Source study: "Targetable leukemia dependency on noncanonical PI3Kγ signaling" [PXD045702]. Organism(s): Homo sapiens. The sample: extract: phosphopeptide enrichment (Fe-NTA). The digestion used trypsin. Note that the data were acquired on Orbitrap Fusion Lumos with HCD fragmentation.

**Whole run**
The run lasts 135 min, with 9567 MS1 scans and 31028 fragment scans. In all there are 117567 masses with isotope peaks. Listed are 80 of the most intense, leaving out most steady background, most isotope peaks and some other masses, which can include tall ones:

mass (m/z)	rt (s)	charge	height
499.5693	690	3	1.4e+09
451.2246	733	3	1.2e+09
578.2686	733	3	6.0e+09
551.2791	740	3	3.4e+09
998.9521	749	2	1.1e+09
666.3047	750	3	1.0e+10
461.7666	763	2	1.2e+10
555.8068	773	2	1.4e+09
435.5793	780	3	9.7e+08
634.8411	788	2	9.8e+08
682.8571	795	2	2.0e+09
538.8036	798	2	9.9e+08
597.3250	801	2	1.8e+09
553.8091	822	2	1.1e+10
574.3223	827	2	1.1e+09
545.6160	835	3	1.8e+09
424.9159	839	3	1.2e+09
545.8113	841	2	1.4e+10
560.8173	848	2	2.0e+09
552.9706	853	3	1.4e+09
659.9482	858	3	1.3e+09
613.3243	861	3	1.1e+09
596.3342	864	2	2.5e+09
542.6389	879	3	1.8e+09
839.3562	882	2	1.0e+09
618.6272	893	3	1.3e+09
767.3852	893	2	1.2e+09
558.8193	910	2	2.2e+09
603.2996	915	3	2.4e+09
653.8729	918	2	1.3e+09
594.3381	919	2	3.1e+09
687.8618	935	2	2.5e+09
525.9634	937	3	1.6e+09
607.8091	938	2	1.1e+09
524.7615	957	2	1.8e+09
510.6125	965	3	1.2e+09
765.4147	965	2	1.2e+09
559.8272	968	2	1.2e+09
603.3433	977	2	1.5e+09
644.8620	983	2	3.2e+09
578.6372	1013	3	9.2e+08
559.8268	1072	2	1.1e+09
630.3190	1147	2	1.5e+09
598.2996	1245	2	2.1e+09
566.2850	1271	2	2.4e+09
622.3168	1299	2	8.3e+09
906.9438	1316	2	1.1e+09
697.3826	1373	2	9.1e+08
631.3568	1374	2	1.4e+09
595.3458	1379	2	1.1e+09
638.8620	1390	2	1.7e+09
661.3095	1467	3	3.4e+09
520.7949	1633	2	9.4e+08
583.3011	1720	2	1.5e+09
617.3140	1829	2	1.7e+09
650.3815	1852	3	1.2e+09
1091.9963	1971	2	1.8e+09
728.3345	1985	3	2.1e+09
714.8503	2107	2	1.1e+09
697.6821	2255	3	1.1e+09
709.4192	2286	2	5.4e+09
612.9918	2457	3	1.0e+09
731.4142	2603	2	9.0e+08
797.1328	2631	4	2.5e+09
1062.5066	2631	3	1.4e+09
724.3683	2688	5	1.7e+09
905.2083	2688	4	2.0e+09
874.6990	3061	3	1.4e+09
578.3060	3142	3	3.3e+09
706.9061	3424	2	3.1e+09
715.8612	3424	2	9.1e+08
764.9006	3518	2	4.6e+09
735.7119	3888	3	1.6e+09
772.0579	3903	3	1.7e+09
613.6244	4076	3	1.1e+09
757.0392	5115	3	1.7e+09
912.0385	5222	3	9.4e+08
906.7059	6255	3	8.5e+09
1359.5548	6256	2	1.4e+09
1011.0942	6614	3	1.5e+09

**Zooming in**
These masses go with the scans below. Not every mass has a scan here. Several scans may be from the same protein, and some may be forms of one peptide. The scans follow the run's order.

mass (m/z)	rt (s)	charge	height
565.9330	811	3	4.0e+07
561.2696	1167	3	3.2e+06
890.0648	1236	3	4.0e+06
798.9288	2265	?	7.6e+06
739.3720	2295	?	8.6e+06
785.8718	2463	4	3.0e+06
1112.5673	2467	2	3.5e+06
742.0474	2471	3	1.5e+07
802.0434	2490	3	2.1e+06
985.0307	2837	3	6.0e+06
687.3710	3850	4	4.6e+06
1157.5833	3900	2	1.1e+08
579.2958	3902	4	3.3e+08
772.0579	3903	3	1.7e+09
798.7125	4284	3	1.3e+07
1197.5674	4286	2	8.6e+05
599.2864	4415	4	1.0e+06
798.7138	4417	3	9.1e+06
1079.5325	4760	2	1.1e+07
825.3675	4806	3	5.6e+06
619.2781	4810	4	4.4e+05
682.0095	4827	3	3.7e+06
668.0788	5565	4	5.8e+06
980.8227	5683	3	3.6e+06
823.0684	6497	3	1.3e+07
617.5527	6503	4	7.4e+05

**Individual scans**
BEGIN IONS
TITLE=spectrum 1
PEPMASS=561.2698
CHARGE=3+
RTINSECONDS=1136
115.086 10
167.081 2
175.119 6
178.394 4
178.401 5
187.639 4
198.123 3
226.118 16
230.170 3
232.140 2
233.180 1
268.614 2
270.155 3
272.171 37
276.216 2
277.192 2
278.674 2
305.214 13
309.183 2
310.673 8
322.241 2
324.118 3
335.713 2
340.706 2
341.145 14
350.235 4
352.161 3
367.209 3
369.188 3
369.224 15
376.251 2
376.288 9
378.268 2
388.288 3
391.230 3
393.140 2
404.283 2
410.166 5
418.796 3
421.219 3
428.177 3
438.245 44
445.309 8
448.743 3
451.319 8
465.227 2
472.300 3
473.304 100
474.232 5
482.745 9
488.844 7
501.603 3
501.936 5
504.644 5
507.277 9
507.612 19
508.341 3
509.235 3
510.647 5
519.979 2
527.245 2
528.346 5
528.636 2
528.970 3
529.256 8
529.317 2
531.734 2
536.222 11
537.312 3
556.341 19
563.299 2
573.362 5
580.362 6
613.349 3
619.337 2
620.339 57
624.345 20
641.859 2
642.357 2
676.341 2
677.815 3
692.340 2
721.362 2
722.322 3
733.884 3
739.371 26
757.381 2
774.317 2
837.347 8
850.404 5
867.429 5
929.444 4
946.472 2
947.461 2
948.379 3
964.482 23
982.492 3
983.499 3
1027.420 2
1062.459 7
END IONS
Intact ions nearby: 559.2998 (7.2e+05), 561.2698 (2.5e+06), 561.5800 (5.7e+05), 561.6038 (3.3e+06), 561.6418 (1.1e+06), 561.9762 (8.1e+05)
Interpreted peaks:
175.119,y1
272.171,y2
536.222,y4
268.614,y4^2
722.322,y6
837.347,y7
1062.459,y9
531.734,y9^2
473.304,b2
620.339,b3
438.245,y4-98
537.312,y5-98
624.345,y6-98
739.371,y7-98
867.429,y8-98
948.379,y8-17
964.482,y9-98
482.745,y9-98^2
556.341,b3-64
445.309,a2
198.123,int(PQ-28)
226.118,int(PQ)
341.145,int(PQD)
428.177,int(PQDS)
527.245,int(PQDSV)
305.214,tag ion
Ranking:
- [+304.2071]-PAM[+15.9949]PQDSVPS[+79.9663]PR	99%

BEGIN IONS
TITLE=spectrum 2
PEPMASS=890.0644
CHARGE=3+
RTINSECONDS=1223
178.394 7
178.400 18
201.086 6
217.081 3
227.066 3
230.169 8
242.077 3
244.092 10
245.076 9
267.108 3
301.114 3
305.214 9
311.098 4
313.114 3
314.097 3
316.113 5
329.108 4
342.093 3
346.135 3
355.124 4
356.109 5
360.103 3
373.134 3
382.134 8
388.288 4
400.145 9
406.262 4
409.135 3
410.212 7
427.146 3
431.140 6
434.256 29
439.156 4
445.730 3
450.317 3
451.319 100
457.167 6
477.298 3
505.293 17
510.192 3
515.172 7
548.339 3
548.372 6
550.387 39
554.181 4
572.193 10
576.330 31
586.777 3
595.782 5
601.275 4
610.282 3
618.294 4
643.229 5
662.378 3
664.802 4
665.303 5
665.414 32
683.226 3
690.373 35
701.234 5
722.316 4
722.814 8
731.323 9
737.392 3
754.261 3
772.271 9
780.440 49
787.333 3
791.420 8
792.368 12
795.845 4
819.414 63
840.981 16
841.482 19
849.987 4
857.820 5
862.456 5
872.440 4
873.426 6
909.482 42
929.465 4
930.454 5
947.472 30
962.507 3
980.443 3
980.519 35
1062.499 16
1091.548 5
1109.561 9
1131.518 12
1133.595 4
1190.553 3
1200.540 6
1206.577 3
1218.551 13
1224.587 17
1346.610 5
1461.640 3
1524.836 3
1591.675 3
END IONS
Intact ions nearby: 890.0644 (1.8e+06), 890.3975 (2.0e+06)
Interpreted peaks:
451.319,y1
550.387,y2
665.414,y3
780.440,y4
909.482,y5
980.519,y6
1109.561,y7
1224.587,y8
434.256,b1
505.293,b2
576.330,b3
690.373,b4
819.414,b5
947.472,b7
1062.499,b8
962.507,y6-18
1091.548,y7-18
1206.577,y8-18
872.440,b6-18
873.426,b6-17
929.465,b7-18
930.454,b7-17
1131.518,b9-98
1218.551,b10-98
1346.610,b11-98
1461.640,b12-98
406.262,a1
477.298,a2
548.339,a3
662.378,a4
791.420,a5
201.086,int(EA)
217.081,int(DE-28)
227.066,int(DE-18)
244.092,int(NE)
245.076,int(DE)
316.113,int(DEA)
342.093,int(EDD-18)
355.124,int(QDE-18)
360.103,int(EDD)
373.134,int(QDE)
431.140,int(AEDD)
305.214,tag ion
Ranking:
- [+304.2071]-EAANEAGDS[+79.9663]SQDEAEDDVK[+304.2071]	70%
- [+304.2071]-EAANEAGDSS[+79.9663]QDEAEDDVK[+304.2071]	30%
The site of the modification is ambiguous.

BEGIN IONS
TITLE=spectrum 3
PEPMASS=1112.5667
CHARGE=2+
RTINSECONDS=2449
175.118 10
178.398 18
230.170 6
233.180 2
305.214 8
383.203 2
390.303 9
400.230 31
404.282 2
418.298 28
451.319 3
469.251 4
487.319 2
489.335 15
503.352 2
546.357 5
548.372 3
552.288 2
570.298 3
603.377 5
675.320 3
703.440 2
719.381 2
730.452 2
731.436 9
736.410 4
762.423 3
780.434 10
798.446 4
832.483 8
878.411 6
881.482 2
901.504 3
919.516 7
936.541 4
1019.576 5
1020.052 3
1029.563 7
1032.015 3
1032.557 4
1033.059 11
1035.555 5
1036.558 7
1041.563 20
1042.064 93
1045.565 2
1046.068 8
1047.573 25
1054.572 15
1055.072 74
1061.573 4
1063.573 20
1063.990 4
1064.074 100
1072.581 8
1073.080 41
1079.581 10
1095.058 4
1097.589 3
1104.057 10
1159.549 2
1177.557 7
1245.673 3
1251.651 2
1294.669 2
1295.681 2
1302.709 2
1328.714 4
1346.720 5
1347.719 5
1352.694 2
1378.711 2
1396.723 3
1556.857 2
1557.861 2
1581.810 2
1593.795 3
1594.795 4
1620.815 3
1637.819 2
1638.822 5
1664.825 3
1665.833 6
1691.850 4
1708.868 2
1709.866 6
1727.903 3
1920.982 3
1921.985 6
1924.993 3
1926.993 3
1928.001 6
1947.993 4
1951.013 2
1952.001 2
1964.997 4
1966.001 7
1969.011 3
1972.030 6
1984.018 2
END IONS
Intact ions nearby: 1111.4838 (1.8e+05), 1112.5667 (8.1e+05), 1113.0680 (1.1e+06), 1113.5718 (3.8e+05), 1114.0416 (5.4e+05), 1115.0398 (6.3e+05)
Interpreted peaks:
175.118,y1
400.230,y3
878.411,y7
1177.557,y10
418.298,b1
489.335,b2
546.357,b3
603.377,b4
731.436,b5
832.483,b6
919.516,b7
1047.573,b8
1245.673,b10
1346.720,b11
1556.857,b13
383.203,y3-17
469.251,y4-98
570.298,y5-98
780.434,y7-98
881.482,y8-98
1079.581,y10-98
1159.549,y10-18
1294.669,y12-98
1637.819,y16-98
1708.868,y17-98
901.504,b7-18
1029.563,b8-18
1328.714,b11-18
390.303,a1
703.440,a5
1019.576,a8
1063.573,precursor-98^2
1104.057,precursor-17^2
305.214,tag ion
1295.681,y12-98 iso1
1347.719,b11 iso1
1557.861,b13 iso1
1638.822,y16-98 iso1
Ranking:
- [+304.2071]-LAGGQTSQPTTPLTS[+79.9663]PQR	98%

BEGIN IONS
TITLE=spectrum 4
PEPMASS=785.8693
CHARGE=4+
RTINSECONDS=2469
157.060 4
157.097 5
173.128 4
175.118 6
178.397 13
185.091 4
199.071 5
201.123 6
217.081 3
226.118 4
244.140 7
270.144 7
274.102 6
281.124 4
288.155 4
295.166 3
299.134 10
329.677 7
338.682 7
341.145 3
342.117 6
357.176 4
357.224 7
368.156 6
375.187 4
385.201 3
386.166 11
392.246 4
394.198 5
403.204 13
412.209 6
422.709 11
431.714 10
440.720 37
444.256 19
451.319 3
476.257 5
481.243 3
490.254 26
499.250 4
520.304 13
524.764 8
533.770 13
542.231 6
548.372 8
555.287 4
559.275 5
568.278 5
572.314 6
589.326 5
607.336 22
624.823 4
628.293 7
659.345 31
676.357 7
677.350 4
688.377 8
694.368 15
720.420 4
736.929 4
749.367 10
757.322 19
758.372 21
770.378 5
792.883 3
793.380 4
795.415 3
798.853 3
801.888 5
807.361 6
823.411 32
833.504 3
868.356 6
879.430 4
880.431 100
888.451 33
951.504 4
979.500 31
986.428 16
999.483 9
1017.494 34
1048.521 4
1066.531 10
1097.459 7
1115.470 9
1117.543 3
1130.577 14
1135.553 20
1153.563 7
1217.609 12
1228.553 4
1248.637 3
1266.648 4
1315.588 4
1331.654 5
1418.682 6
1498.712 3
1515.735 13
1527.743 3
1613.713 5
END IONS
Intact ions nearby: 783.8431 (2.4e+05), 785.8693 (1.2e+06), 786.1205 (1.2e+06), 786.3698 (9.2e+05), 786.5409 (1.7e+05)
Interpreted peaks:
175.118,y1
342.117,y2
542.231,y4
757.322,y6
986.428,y8
1115.470,y9
1228.553,y10
1315.588,y11
1613.713,y14
807.361,y14^2
392.246,b1
520.304,b2
607.336,b3
694.368,b4
823.411,b5
880.431,b6
979.500,b7
1066.531,b8
1153.563,b9
1266.648,b10
1527.743,b13
244.140,y2-98
357.224,y3-98
444.256,y4-98
572.314,y5-98
659.345,y6-98
868.356,y7-17
888.451,y8-98
1017.494,y9-98
1097.459,y9-18
1130.577,y10-98
1217.609,y11-98
1331.654,y12-98
1418.682,y13-98
1515.735,y14-98
758.372,y14-98^2
798.853,y14-17^2
801.888,y15-98^2
589.326,b3-18
676.357,b4-18
1048.521,b8-18
1135.553,b9-18
1248.637,b10-18
795.415,a5
951.504,a7
157.097,int(GV)
173.128,int(SL-28)
185.091,int(SP)
199.071,int(SE-18)
201.123,int(SL)
217.081,int(SE)
270.144,int(SSL-18)
274.102,int(SEG)
281.124,int(PSN-18)
288.155,int(SSL)
299.134,int(PSN)
375.187,int(SSLS)
386.166,int(SPSN)
499.250,int(PSNSL)
628.293,int(PSNSLE)
Ranking:
- [+304.2071]-SQSSEGVSSLSSSPSNSLETQSQSLS[+79.9663]R	99%

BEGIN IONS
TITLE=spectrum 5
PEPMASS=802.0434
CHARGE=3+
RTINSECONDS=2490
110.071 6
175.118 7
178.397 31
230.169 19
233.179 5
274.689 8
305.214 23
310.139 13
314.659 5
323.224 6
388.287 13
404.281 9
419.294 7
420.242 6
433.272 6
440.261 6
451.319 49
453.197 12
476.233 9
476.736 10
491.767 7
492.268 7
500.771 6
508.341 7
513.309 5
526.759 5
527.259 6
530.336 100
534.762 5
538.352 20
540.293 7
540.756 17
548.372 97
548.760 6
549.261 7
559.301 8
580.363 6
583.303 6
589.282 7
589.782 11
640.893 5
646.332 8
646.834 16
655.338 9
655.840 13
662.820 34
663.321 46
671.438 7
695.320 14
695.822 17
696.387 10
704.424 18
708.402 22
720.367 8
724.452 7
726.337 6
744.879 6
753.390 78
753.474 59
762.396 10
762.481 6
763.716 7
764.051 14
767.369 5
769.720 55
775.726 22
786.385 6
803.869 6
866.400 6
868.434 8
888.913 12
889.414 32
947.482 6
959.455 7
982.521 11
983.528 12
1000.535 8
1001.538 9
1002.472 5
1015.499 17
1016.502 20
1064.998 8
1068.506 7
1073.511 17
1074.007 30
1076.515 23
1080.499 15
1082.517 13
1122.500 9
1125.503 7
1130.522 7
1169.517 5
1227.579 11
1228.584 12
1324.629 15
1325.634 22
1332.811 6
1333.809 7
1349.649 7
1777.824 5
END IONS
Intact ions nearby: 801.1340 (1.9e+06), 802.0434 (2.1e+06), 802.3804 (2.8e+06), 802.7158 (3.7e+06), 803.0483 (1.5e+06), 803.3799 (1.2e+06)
Interpreted peaks:
451.319,y1
548.372,y2
274.689,y2^2
708.402,y3
868.434,y4
1015.499,y5
1130.522,y6
1227.579,y7
1324.629,y8
662.820,y8^2
888.913,y12^2
314.659,b2^2
476.233,b5^2
1080.499,b6
540.756,b6^2
589.282,b7^2
695.320,b9^2
530.336,b2-98
982.521,b6-98
491.767,b6-98^2
540.293,b7-98^2
646.332,b9-98^2
310.139,int(PPD)
453.197,int(PPEE)
305.214,tag ion
476.736,b5^2 iso1
492.268,b6-98^2 iso1
663.321,y8^2 iso1
695.822,b9^2 iso1
983.528,b6-98 iso1
1016.502,y5 iso1
1228.584,y7 iso1
1325.634,y8 iso1
Ranking:
- [+304.2071]-RS[+79.9663]PPEEPPDFC[+57.0215]C[+57.0215]PK[+304.2071]	90%

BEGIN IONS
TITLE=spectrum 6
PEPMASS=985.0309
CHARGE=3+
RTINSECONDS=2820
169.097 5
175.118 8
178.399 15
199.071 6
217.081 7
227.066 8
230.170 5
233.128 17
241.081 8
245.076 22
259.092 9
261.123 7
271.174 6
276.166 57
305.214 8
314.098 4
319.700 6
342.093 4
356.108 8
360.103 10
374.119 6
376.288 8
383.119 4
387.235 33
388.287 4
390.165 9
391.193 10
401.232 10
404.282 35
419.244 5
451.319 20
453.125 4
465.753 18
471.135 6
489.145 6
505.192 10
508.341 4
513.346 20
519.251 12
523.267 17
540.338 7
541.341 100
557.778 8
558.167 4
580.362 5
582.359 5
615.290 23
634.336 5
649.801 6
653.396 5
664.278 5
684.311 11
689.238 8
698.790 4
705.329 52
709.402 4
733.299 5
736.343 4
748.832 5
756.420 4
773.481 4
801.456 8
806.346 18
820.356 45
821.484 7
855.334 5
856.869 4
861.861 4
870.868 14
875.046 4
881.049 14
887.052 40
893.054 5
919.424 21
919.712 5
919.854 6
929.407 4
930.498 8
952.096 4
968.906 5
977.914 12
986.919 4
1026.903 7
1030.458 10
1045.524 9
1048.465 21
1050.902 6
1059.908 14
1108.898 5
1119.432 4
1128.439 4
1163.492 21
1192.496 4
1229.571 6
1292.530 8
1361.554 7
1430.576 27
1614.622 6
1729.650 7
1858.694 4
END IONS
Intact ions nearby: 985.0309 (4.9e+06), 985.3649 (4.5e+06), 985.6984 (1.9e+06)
Interpreted peaks:
175.118,y1
276.166,y2
391.193,y3
519.251,y4
705.329,y5
820.356,y6
919.424,y7
1048.465,y8
1163.492,y9
1292.530,y10
404.282,b1
541.341,b2
271.174,b2^2
319.700,b3^2
801.456,b4
401.232,b4^2
930.498,b5
465.753,b5^2
1045.524,b6
523.267,b6^2
664.278,b8^2
1030.458,y8-18
1361.554,y11-98
557.778,b7-98^2
1229.571,b8-98
615.290,b8-98^2
698.790,b9-98^2
376.288,a1
513.346,a2
199.071,int(DT-18)
217.081,int(DT)
227.066,int(ED-18)
233.128,int(PY-28)
245.076,int(ED)
261.123,int(PY)
356.108,int(EDE-18)
374.119,int(EDE)
390.165,int(PYE)
505.192,int(PYED)
305.214,tag ion
Ranking:
- [+304.2071]-VHPYEDS[+79.9663]DS[+79.9663]S[+79.9663]EDEVDWQDTR	99%

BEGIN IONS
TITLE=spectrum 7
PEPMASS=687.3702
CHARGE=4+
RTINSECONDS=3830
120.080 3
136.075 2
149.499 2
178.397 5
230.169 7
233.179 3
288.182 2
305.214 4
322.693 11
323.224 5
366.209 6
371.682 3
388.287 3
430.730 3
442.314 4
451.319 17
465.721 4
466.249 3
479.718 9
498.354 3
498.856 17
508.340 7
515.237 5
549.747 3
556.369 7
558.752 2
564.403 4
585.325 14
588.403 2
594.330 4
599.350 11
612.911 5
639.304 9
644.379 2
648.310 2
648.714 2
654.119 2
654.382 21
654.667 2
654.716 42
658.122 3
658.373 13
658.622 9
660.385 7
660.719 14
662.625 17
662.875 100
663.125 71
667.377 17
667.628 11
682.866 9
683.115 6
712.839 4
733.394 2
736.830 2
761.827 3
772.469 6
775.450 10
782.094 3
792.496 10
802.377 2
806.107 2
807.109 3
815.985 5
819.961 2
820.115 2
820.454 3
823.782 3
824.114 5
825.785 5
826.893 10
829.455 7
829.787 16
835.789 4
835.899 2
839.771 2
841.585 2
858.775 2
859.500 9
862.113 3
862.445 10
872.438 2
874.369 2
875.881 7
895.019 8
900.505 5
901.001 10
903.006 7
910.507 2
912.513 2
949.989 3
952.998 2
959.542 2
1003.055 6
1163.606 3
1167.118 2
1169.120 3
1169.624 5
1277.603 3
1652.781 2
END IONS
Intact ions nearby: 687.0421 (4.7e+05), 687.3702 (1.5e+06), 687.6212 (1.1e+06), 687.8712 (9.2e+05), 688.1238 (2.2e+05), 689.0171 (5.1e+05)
Interpreted peaks:
451.319,y1
442.314,y2^2
498.856,y3^2
556.369,y4^2
612.911,y5^2
772.469,y8^2
815.985,y9^2
859.500,y10^2
895.019,y11^2
959.542,y12^2
1003.055,y13^2
288.182,b2^2
371.682,b3^2
479.718,b5^2
515.237,b6^2
558.752,b7^2
761.827,b11^2
875.881,b13^2
644.379,b3-98
322.693,b3-98^2
366.209,b4-98^2
430.730,b5-98^2
466.249,b6-98^2
549.747,b7-18^2
1277.603,b10-98
639.304,b10-98^2
712.839,b11-98^2
1652.781,b13-98
826.893,b13-98^2
662.875,precursor-98^4
682.866,precursor-18^4
683.115,precursor-17^4
120.080,F immonium
305.214,tag ion
663.125,precursor-98^4 iso1
Ranking:
- [+304.2071]-RNS[+79.9663]SEASSGDFLDLK[+304.2071]K[+304.2071]	98%

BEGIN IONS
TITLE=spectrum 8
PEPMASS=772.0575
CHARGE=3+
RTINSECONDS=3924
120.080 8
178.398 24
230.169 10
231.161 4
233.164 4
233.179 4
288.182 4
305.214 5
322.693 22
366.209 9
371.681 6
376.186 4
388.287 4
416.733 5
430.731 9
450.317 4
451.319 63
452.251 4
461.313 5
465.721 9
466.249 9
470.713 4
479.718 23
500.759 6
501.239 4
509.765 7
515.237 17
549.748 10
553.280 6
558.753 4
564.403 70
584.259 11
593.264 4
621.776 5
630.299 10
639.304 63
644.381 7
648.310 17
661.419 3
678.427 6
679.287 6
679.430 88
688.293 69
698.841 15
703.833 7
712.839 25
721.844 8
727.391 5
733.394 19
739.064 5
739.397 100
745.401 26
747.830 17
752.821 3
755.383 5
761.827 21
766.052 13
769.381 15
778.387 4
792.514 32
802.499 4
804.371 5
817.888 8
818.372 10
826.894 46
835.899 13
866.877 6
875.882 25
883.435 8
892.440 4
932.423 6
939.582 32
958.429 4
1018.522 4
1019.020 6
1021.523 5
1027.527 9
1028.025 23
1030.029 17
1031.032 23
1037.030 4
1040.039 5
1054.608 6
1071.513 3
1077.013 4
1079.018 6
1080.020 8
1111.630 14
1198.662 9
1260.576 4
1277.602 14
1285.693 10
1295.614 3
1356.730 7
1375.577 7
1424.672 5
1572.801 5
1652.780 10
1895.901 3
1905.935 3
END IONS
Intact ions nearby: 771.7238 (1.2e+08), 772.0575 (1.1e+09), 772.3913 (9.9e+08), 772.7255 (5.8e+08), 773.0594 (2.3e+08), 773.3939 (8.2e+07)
Compared with scan 7, this peptide measures about 432.30 Da lighter. Shared peaks include scan 7's b2^2, b3^2, b5^2, b6^2, b7^2, b11^2, b13^2 and y1.
Interpreted peaks:
451.319,y1
564.403,y2
679.430,y3
792.514,y4
939.582,y5
1054.608,y6
1111.630,y7
1198.662,y8
1285.693,y9
1356.730,y10
1572.801,y12
461.313,b1
231.161,b1^2
288.182,b2^2
371.681,b3^2
958.429,b5
479.718,b5^2
515.237,b6^2
558.753,b7^2
1375.577,b10
688.293,b10^2
761.827,b11^2
818.372,b12^2
875.882,b13^2
932.423,b14^2
661.419,y3-18
778.387,y12-17^2
644.381,b3-98
322.693,b3-98^2
366.209,b4-98^2
430.731,b5-98^2
470.713,b5-18^2
466.249,b6-98^2
1018.522,b7-98
509.765,b7-98^2
549.748,b7-18^2
553.280,b8-98^2
593.264,b8-18^2
621.776,b9-18^2
1277.602,b10-98
639.304,b10-98^2
679.287,b10-18^2
1424.672,b11-98
712.839,b11-98^2
752.821,b11-18^2
769.381,b12-98^2
1652.780,b13-98
826.894,b13-98^2
866.877,b13-18^2
883.435,b14-98^2
739.397,precursor-98^3
766.052,precursor-18^3
376.186,int(DFL)
120.080,F immonium
305.214,tag ion
Ranking:
- [+304.2071]-RNS[+79.9663]SEASSGDFLDLK[+304.2071]	99%

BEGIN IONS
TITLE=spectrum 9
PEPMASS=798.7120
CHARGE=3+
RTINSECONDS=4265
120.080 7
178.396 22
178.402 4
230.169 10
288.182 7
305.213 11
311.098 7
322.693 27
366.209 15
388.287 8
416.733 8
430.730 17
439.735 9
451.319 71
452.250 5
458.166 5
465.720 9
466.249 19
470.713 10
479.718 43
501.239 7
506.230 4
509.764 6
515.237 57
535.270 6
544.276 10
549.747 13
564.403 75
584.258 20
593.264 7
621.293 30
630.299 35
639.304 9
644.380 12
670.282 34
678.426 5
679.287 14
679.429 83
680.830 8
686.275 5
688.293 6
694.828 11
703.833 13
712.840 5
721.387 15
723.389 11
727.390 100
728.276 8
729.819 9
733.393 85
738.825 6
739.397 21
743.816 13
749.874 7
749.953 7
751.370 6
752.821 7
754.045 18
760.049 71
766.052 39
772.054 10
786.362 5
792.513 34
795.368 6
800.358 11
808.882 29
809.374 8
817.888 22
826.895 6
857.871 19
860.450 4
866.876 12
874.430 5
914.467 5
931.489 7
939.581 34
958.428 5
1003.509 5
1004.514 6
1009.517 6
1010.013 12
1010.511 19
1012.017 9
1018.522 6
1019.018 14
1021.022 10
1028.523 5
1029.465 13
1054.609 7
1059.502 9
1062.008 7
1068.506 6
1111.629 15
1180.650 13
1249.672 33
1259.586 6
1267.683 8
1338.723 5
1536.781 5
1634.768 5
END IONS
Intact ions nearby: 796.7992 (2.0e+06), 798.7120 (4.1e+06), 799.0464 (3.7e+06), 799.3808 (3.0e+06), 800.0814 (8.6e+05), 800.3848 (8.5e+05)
Compared with scan 8, the neutral mass is about 79.96 Da heavier. Shared peaks include that scan's b6^2, y1, y2, y3, y4, y5, y6 and y7. Shifted by that mass, divided by the ion's charge: scan 8's b10^2 to 728.276.
Interpreted peaks:
451.319,y1
564.403,y2
679.429,y3
792.513,y4
939.581,y5
1054.609,y6
1111.629,y7
826.895,y12^2
288.182,b2^2
958.428,b5
479.718,b5^2
1029.465,b6
515.237,b6^2
728.276,b10^2
1180.650,y8-98
1267.683,y9-98
1338.723,y10-98
1634.768,y12-18
817.888,y12-18^2
644.380,b3-98
322.693,b3-98^2
366.209,b4-98^2
860.450,b5-98
430.730,b5-98^2
470.713,b5-18^2
931.489,b6-98
466.249,b6-98^2
506.230,b6-18^2
1018.522,b7-98
509.764,b7-98^2
549.747,b7-18^2
593.264,b8-98^2
679.287,b10-98^2
752.821,b11-98^2
866.876,b13-98^2
766.052,precursor-98^3
120.080,F immonium
305.213,tag ion
Ranking:
- [+304.2071]-RNS[+79.9663]SEASS[+79.9663]GDFLDLK[+304.2071]	95%
- [+304.2071]-RNS[+79.9663]SEAS[+79.9663]SGDFLDLK[+304.2071]	5%
The site of the modification is ambiguous.

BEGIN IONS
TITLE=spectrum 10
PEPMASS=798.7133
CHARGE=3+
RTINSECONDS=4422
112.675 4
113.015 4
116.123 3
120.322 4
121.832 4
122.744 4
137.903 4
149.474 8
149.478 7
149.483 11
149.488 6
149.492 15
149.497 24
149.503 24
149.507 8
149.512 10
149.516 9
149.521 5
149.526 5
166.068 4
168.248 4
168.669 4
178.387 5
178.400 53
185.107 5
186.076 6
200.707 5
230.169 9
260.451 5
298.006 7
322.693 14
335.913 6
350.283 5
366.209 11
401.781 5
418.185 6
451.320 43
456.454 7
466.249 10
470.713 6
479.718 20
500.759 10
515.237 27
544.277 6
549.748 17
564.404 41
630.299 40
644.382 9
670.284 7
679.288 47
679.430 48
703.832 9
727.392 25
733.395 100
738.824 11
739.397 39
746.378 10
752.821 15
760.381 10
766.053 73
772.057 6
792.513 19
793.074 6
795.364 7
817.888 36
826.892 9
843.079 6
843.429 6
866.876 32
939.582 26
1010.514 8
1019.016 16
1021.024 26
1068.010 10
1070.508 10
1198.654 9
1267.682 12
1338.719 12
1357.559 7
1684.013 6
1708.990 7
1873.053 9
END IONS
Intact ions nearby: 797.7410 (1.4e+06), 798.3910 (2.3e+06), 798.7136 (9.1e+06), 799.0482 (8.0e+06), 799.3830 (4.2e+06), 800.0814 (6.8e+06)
The same precursor as scan 9, but 3 min later. A modification may sit on another residue here, which would move the fragments between the two sites. The peaks in common include that scan's b5^2, b6^2, y1, y2, y3, y4, y5 and y12^2.
Interpreted peaks:
451.320,y1
564.404,y2
679.430,y3
792.513,y4
939.582,y5
1198.654,y8
826.892,y12^2
479.718,b5^2
515.237,b6^2
1267.682,y9-98
1338.719,y10-98
817.888,y12-18^2
644.382,b3-98
322.693,b3-98^2
366.209,b4-98^2
470.713,b5-18^2
466.249,b6-98^2
549.748,b7-98^2
1357.559,b10-98
679.288,b10-98^2
752.821,b11-98^2
866.876,b13-98^2
766.053,precursor-98^3
Ranking:
- [+304.2071]-RNS[+79.9663]SEAS[+79.9663]SGDFLDLK[+304.2071]	98%

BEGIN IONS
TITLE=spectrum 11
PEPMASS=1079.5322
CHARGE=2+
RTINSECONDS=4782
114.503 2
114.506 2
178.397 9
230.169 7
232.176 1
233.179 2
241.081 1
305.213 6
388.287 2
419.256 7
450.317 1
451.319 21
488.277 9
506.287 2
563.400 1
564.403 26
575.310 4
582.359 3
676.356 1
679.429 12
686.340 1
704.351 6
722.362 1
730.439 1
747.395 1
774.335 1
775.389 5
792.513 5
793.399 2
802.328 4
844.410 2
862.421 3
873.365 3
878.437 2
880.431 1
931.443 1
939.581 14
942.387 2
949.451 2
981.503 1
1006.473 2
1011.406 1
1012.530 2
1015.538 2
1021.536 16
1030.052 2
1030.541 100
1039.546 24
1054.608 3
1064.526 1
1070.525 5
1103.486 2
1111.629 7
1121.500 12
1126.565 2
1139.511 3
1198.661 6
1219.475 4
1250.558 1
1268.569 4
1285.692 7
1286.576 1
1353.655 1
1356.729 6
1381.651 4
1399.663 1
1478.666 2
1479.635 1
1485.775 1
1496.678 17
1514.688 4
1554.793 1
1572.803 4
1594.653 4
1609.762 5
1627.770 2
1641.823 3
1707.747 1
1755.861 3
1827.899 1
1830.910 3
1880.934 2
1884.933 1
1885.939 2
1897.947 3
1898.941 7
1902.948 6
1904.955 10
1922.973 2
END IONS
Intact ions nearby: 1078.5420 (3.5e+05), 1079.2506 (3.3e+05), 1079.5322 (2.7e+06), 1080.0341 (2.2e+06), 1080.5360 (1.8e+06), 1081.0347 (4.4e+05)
Compared with scan 8, the neutral mass is about 156.10 Da lighter. The peaks in common include that scan's y4, y5, y6, y7, y8, y9, y10 and y12. Moved by the same mass: that scan's b5 to 802.328 (b4 here), b10 to 1219.475 (b9 here).
Interpreted peaks:
451.319,y1
564.403,y2
679.429,y3
792.513,y4
939.581,y5
1054.608,y6
1111.629,y7
1198.661,y8
1285.692,y9
1356.729,y10
1485.775,y11
1572.803,y12
419.256,b1
802.328,b4
873.365,b5
1219.475,b9
1479.635,b11
1594.653,b12
1707.747,b13
1554.793,y12-18
1641.823,y13-98
488.277,b2-98
575.310,b3-98
704.351,b4-98
775.389,b5-98
862.421,b6-98
942.387,b6-18
949.451,b7-98
1006.473,b8-98
1121.500,b9-98
1268.569,b10-98
1381.651,b11-98
1496.678,b12-98
1609.762,b13-98
774.335,a4
1030.541,precursor-98^2
1070.525,precursor-18^2
305.213,tag ion
Ranking:
- [+304.2071]-NS[+79.9663]SEASSGDFLDLK[+304.2071]	60%
- [+304.2071]-NSS[+79.9663]EASSGDFLDLK[+304.2071]	40%
The site of the modification is ambiguous.

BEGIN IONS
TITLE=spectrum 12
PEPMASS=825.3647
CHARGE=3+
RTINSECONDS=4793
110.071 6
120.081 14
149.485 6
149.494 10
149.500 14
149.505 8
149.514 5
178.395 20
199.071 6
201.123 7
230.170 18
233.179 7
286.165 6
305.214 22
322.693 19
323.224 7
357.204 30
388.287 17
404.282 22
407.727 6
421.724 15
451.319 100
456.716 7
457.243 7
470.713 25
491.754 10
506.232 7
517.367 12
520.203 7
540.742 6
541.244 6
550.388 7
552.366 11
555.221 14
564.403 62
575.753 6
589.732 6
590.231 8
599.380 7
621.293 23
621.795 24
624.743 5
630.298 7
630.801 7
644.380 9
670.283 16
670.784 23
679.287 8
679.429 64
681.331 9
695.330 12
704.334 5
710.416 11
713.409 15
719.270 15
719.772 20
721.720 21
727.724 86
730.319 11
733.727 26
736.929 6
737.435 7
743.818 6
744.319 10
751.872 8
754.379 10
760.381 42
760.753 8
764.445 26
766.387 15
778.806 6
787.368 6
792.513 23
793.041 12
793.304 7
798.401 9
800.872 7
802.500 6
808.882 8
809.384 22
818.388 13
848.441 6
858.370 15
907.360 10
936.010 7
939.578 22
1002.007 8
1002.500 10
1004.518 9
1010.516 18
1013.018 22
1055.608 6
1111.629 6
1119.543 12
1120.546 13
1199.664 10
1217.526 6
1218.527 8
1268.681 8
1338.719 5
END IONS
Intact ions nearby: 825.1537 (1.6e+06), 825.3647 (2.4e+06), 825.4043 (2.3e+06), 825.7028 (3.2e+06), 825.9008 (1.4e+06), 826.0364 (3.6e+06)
Compared with scan 10, this peptide measures about 79.95 Da heavier. Shared peaks include that scan's y1, y2, y3, y4 and y5. Shifted by that mass, divided by the ion's charge: scan 10's b6^2 to 555.221.
Interpreted peaks:
451.319,y1
564.403,y2
679.429,y3
792.513,y4
939.578,y5
1111.629,y7
555.221,b6^2
1338.719,y10-98
644.380,b3-98
322.693,b3-98^2
470.713,b5-98^2
506.232,b6-98^2
589.732,b7-98^2
719.270,b10-98^2
120.081,F immonium
305.214,tag ion
590.231,b7-98^2 iso1
719.772,b10-98^2 iso1
Ranking:
- [+304.2071]-RNS[+79.9663]S[+79.9663]EAS[+79.9663]SGDFLDLK[+304.2071]	90%
- [+304.2071]-RNS[+79.9663]S[+79.9663]EASS[+79.9663]GDFLDLK[+304.2071]	10%
The site of the modification is ambiguous.

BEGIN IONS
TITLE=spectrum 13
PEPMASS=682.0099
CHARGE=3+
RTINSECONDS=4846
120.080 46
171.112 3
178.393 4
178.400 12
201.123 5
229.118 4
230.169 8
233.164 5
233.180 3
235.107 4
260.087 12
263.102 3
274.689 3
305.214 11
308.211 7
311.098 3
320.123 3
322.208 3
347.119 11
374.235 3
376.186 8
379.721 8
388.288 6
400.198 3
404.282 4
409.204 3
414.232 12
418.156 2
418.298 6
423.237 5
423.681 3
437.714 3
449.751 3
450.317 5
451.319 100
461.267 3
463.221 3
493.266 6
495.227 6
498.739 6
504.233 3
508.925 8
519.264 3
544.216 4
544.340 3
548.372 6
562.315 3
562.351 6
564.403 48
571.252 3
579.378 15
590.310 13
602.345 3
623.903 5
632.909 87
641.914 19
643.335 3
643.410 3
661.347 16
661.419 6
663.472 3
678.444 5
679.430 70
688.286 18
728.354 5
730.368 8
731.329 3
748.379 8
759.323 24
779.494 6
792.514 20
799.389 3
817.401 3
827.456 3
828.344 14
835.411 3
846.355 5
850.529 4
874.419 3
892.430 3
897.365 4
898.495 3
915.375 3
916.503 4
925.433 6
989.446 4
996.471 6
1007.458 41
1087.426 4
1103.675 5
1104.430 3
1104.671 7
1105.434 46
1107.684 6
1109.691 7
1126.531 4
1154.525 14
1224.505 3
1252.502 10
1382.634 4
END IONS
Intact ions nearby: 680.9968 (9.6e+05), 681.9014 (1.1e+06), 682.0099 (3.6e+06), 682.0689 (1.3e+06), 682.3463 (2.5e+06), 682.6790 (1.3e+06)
Against scan 8, the neutral mass is about 270.14 Da lighter. The peaks in common include scan 8's y1, y2, y3 and y4. Moved by the same mass: that scan's b5 to 688.286 (b3 here), b10 to 1105.434 (b8 here).
Interpreted peaks:
451.319,y1
564.403,y2
679.430,y3
792.514,y4
688.286,b3
759.323,b4
846.355,b5
1105.434,b8
1252.502,b9
661.419,y3-18
461.267,b2-98
590.310,b3-98
661.347,b4-98
748.379,b5-98
828.344,b5-18
835.411,b6-98
915.375,b6-18
892.430,b7-98
1007.458,b8-98
1087.426,b8-18
1154.525,b9-98
1382.634,b11-98
731.329,a4
1224.505,a9
201.123,int(LD-28)
229.118,int(LD)
235.107,int(DF-28)
260.087,int(SGD)
263.102,int(DF)
320.123,int(GDF)
347.119,int(SSGD)
376.186,int(DFL)
120.080,F immonium
305.214,tag ion
Ranking:
- [+304.2071]-S[+79.9663]SEASSGDFLDLK[+304.2071]	65%
- [+304.2071]-SS[+79.9663]EASSGDFLDLK[+304.2071]	30%
The site of the modification is ambiguous.

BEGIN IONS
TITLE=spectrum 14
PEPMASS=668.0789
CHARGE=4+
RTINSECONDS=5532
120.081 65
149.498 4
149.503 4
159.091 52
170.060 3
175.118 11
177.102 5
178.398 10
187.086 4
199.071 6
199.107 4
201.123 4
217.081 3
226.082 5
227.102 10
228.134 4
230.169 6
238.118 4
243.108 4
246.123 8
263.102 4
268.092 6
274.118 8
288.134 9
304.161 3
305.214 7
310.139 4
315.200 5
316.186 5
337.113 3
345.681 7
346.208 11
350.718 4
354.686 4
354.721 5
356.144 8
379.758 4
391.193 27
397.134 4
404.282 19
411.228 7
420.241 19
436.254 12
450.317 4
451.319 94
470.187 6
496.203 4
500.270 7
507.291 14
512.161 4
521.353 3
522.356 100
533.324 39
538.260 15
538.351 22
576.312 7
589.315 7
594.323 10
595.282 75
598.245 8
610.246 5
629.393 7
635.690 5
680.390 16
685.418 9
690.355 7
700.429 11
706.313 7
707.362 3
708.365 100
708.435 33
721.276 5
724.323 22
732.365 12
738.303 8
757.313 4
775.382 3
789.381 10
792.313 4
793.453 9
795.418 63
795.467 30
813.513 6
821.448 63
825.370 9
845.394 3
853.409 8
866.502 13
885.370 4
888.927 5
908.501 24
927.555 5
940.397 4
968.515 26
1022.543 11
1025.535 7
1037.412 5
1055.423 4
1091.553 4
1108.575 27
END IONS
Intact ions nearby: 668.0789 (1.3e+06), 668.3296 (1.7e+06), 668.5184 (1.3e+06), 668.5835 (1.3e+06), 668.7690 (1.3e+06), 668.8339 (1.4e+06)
Interpreted peaks:
451.319,y1
522.356,y2
708.435,y3
354.721,y3^2
795.467,y4
866.502,y5
436.254,b1
507.291,b2
594.323,b3
708.365,b4
821.448,b5
968.515,b6
1025.535,b7
346.208,y3-17^2
576.312,b3-18
690.355,b4-18
1108.575,b8-98
793.453,a5
199.107,int(PE-28)
227.102,int(PE)
228.134,int(NI)
243.108,int(NQ)
246.123,int(SW-28)
274.118,int(SW)
356.144,int(PEE)
470.187,int(PEEN)
598.245,int(PEENQ)
120.081,F immonium
159.091,W immonium
305.214,tag ion
Ranking:
- [+304.2071]-MASNIFGT[+79.9663]PEENQASWAK[+304.2071]	99%

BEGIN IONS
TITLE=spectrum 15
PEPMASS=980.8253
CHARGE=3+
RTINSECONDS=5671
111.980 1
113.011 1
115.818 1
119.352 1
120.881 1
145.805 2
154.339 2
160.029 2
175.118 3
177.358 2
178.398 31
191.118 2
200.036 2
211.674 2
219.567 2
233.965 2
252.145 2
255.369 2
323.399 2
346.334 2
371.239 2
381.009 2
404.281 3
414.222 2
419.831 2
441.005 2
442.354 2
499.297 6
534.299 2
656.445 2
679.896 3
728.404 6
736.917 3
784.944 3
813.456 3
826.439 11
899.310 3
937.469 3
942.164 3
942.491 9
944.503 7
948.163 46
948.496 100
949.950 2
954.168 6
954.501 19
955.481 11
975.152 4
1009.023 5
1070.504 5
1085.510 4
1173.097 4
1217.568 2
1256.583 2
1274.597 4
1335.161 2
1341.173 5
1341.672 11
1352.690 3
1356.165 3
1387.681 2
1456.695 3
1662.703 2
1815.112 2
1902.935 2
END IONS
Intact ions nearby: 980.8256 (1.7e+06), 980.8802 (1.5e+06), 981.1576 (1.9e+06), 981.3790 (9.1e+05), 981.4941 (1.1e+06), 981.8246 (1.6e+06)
Interpreted peaks:
175.118,y1
371.239,y3
499.297,y4
826.439,y7
955.481,y8
1070.504,y9
1217.568,y10
1274.597,y11
1387.681,y12
404.281,b1
937.469,y8-18
1256.583,y11-18
1456.695,y13-98
1085.510,y21-98^2
656.445,b3-17
728.404,b12-98^2
784.944,b13-98^2
813.456,b14-98^2
944.503,b16-98^2
1009.023,b17-98^2
948.163,precursor-98^3
975.152,precursor-17^3
948.496,precursor-98^3 iso1
Ranking:
- [+304.2071]-VLRPPGGGSNFS[+79.9663]LGFDEPTEQPVR	85%
- [+304.2071]-VLRPPGGGS[+79.9663]NFSLGFDEPTEQPVR	10%
The site of the modification is ambiguous.

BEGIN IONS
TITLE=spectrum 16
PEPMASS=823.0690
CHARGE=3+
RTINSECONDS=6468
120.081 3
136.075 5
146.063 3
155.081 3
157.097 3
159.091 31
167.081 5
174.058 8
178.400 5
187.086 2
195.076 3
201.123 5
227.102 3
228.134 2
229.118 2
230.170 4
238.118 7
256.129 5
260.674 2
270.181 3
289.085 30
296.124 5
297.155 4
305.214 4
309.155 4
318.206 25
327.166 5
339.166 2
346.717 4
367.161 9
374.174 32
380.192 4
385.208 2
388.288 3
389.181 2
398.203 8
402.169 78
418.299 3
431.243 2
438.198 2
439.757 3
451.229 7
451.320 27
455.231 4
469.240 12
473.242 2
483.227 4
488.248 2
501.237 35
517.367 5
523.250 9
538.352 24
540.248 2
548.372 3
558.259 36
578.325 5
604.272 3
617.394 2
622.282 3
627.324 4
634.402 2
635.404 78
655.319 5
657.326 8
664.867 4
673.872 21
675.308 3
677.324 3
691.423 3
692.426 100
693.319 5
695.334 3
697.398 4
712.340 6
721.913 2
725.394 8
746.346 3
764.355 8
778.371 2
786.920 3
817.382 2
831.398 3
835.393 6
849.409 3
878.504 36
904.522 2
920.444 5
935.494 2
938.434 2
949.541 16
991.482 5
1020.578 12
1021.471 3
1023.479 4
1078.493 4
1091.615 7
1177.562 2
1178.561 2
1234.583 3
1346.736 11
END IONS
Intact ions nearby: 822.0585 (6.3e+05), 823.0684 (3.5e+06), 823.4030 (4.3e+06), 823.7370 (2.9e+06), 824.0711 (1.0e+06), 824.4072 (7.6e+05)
Interpreted peaks:
451.320,y1
538.352,y2
635.404,y3
318.206,y3^2
692.426,y4
346.717,y4^2
878.504,y5
439.757,y5^2
949.541,y6
1020.578,y7
1091.615,y8
1346.736,y11
673.872,y11^2
786.920,y13^2
174.058,b1
289.085,b2
402.169,b3
501.237,b4
558.259,b5
657.326,b6
260.674,y2-18^2
617.394,y3-18
431.243,y5-17^2
664.867,y11-18^2
483.227,b4-18
540.248,b5-18
1023.479,b10-98
1177.562,b12-98
146.063,a1
374.174,a3
473.242,a4
155.081,int(PG)
157.097,int(VG)
201.123,int(DL-28)
227.102,int(PE)
228.134,int(GVA)
229.118,int(DL)
238.118,int(PGT-18)
256.129,int(PGT)
270.181,int(LVG)
327.166,int(PGTA)
385.208,int(DLVG)
398.203,int(PGTAA)
469.240,int(PGTAAA)
159.091,W immonium
305.214,tag ion
1178.561,b12-98 iso1
Ranking:
- [+42.0106]-MDLVGVAS[+79.9663]PEPGTAAAWGPSK[+304.2071]	99%

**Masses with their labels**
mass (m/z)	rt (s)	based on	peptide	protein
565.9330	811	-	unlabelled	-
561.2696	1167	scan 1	[+304.2071]-PAM[+15.9949]PQDSVPS[+79.9663]PR	ACLY
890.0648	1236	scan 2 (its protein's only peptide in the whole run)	[+304.2071]-EAANEAGDS[+79.9663]SQDEAEDDVK[+304.2071] (site uncertain)	POLR3E (rests on one peptide)
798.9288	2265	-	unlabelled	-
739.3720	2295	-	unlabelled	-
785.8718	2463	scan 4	[+304.2071]-SQSSEGVSSLSSSPSNSLETQSQSLS[+79.9663]R	UBE4B
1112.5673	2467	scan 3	[+304.2071]-LAGGQTSQPTTPLTS[+79.9663]PQR	UBE4B
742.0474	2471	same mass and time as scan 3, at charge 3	[+304.2071]-LAGGQTSQPTTPLTS[+79.9663]PQR	UBE4B
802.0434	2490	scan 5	[+304.2071]-RS[+79.9663]PPEEPPDFC[+57.0215]C[+57.0215]PK[+304.2071]	IKBKG
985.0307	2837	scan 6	[+304.2071]-VHPYEDS[+79.9663]DS[+79.9663]S[+79.9663]EDEVDWQDTR	RIOK3
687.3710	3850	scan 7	[+304.2071]-RNS[+79.9663]SEASSGDFLDLK[+304.2071]K[+304.2071]	a variant or close relative of JPT1
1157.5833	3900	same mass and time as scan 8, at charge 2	[+304.2071]-RNS[+79.9663]SEASSGDFLDLK[+304.2071]	JPT1
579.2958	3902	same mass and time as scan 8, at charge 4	[+304.2071]-RNS[+79.9663]SEASSGDFLDLK[+304.2071]	JPT1
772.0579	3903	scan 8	[+304.2071]-RNS[+79.9663]SEASSGDFLDLK[+304.2071]	JPT1
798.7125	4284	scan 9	[+304.2071]-RNS[+79.9663]SEASS[+79.9663]GDFLDLK[+304.2071] (site uncertain)	JPT1
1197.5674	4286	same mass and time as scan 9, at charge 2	[+304.2071]-RNS[+79.9663]SEASS[+79.9663]GDFLDLK[+304.2071] (site uncertain)	JPT1
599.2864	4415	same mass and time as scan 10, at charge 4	[+304.2071]-RNS[+79.9663]SEAS[+79.9663]SGDFLDLK[+304.2071]	JPT1
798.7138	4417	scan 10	[+304.2071]-RNS[+79.9663]SEAS[+79.9663]SGDFLDLK[+304.2071]	JPT1
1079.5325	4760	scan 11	[+304.2071]-NS[+79.9663]SEASSGDFLDLK[+304.2071] (site uncertain)	JPT1
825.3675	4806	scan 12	[+304.2071]-RNS[+79.9663]S[+79.9663]EAS[+79.9663]SGDFLDLK[+304.2071] (site uncertain)	JPT1
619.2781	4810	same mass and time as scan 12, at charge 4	[+304.2071]-RNS[+79.9663]S[+79.9663]EAS[+79.9663]SGDFLDLK[+304.2071] (site uncertain)	JPT1
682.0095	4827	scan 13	[+304.2071]-S[+79.9663]SEASSGDFLDLK[+304.2071] (site uncertain)	JPT1
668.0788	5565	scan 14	[+304.2071]-MASNIFGT[+79.9663]PEENQASWAK[+304.2071]	JPT1
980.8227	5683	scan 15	[+304.2071]-VLRPPGGGSNFS[+79.9663]LGFDEPTEQPVR (site uncertain)	JPT1
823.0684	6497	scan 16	[+42.0106]-MDLVGVAS[+79.9663]PEPGTAAAWGPSK[+304.2071]	RIOK3
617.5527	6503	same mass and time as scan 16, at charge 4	[+42.0106]-MDLVGVAS[+79.9663]PEPGTAAAWGPSK[+304.2071]	RIOK3

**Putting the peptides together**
- Scans 3 and 4: 2 peptides of Ubiquitin conjugation factor E4 B (UBE4B, O95155). These scans cover residues 17-34 and 76-102 of its 1302 residues.
- Scans 6 and 16: 2 peptides of Serine/threonine-protein kinase RIO3 (RIOK3, O14730). These scans cover residues 1-21 and 119-138 of its 519 residues.
- Scans 7, 8, 9, 10, 11, 12, 13, 14 and 15: 6 peptides of Jupiter microtubule associated homolog 1 (JPT1, Q9UK76) or of its close relatives.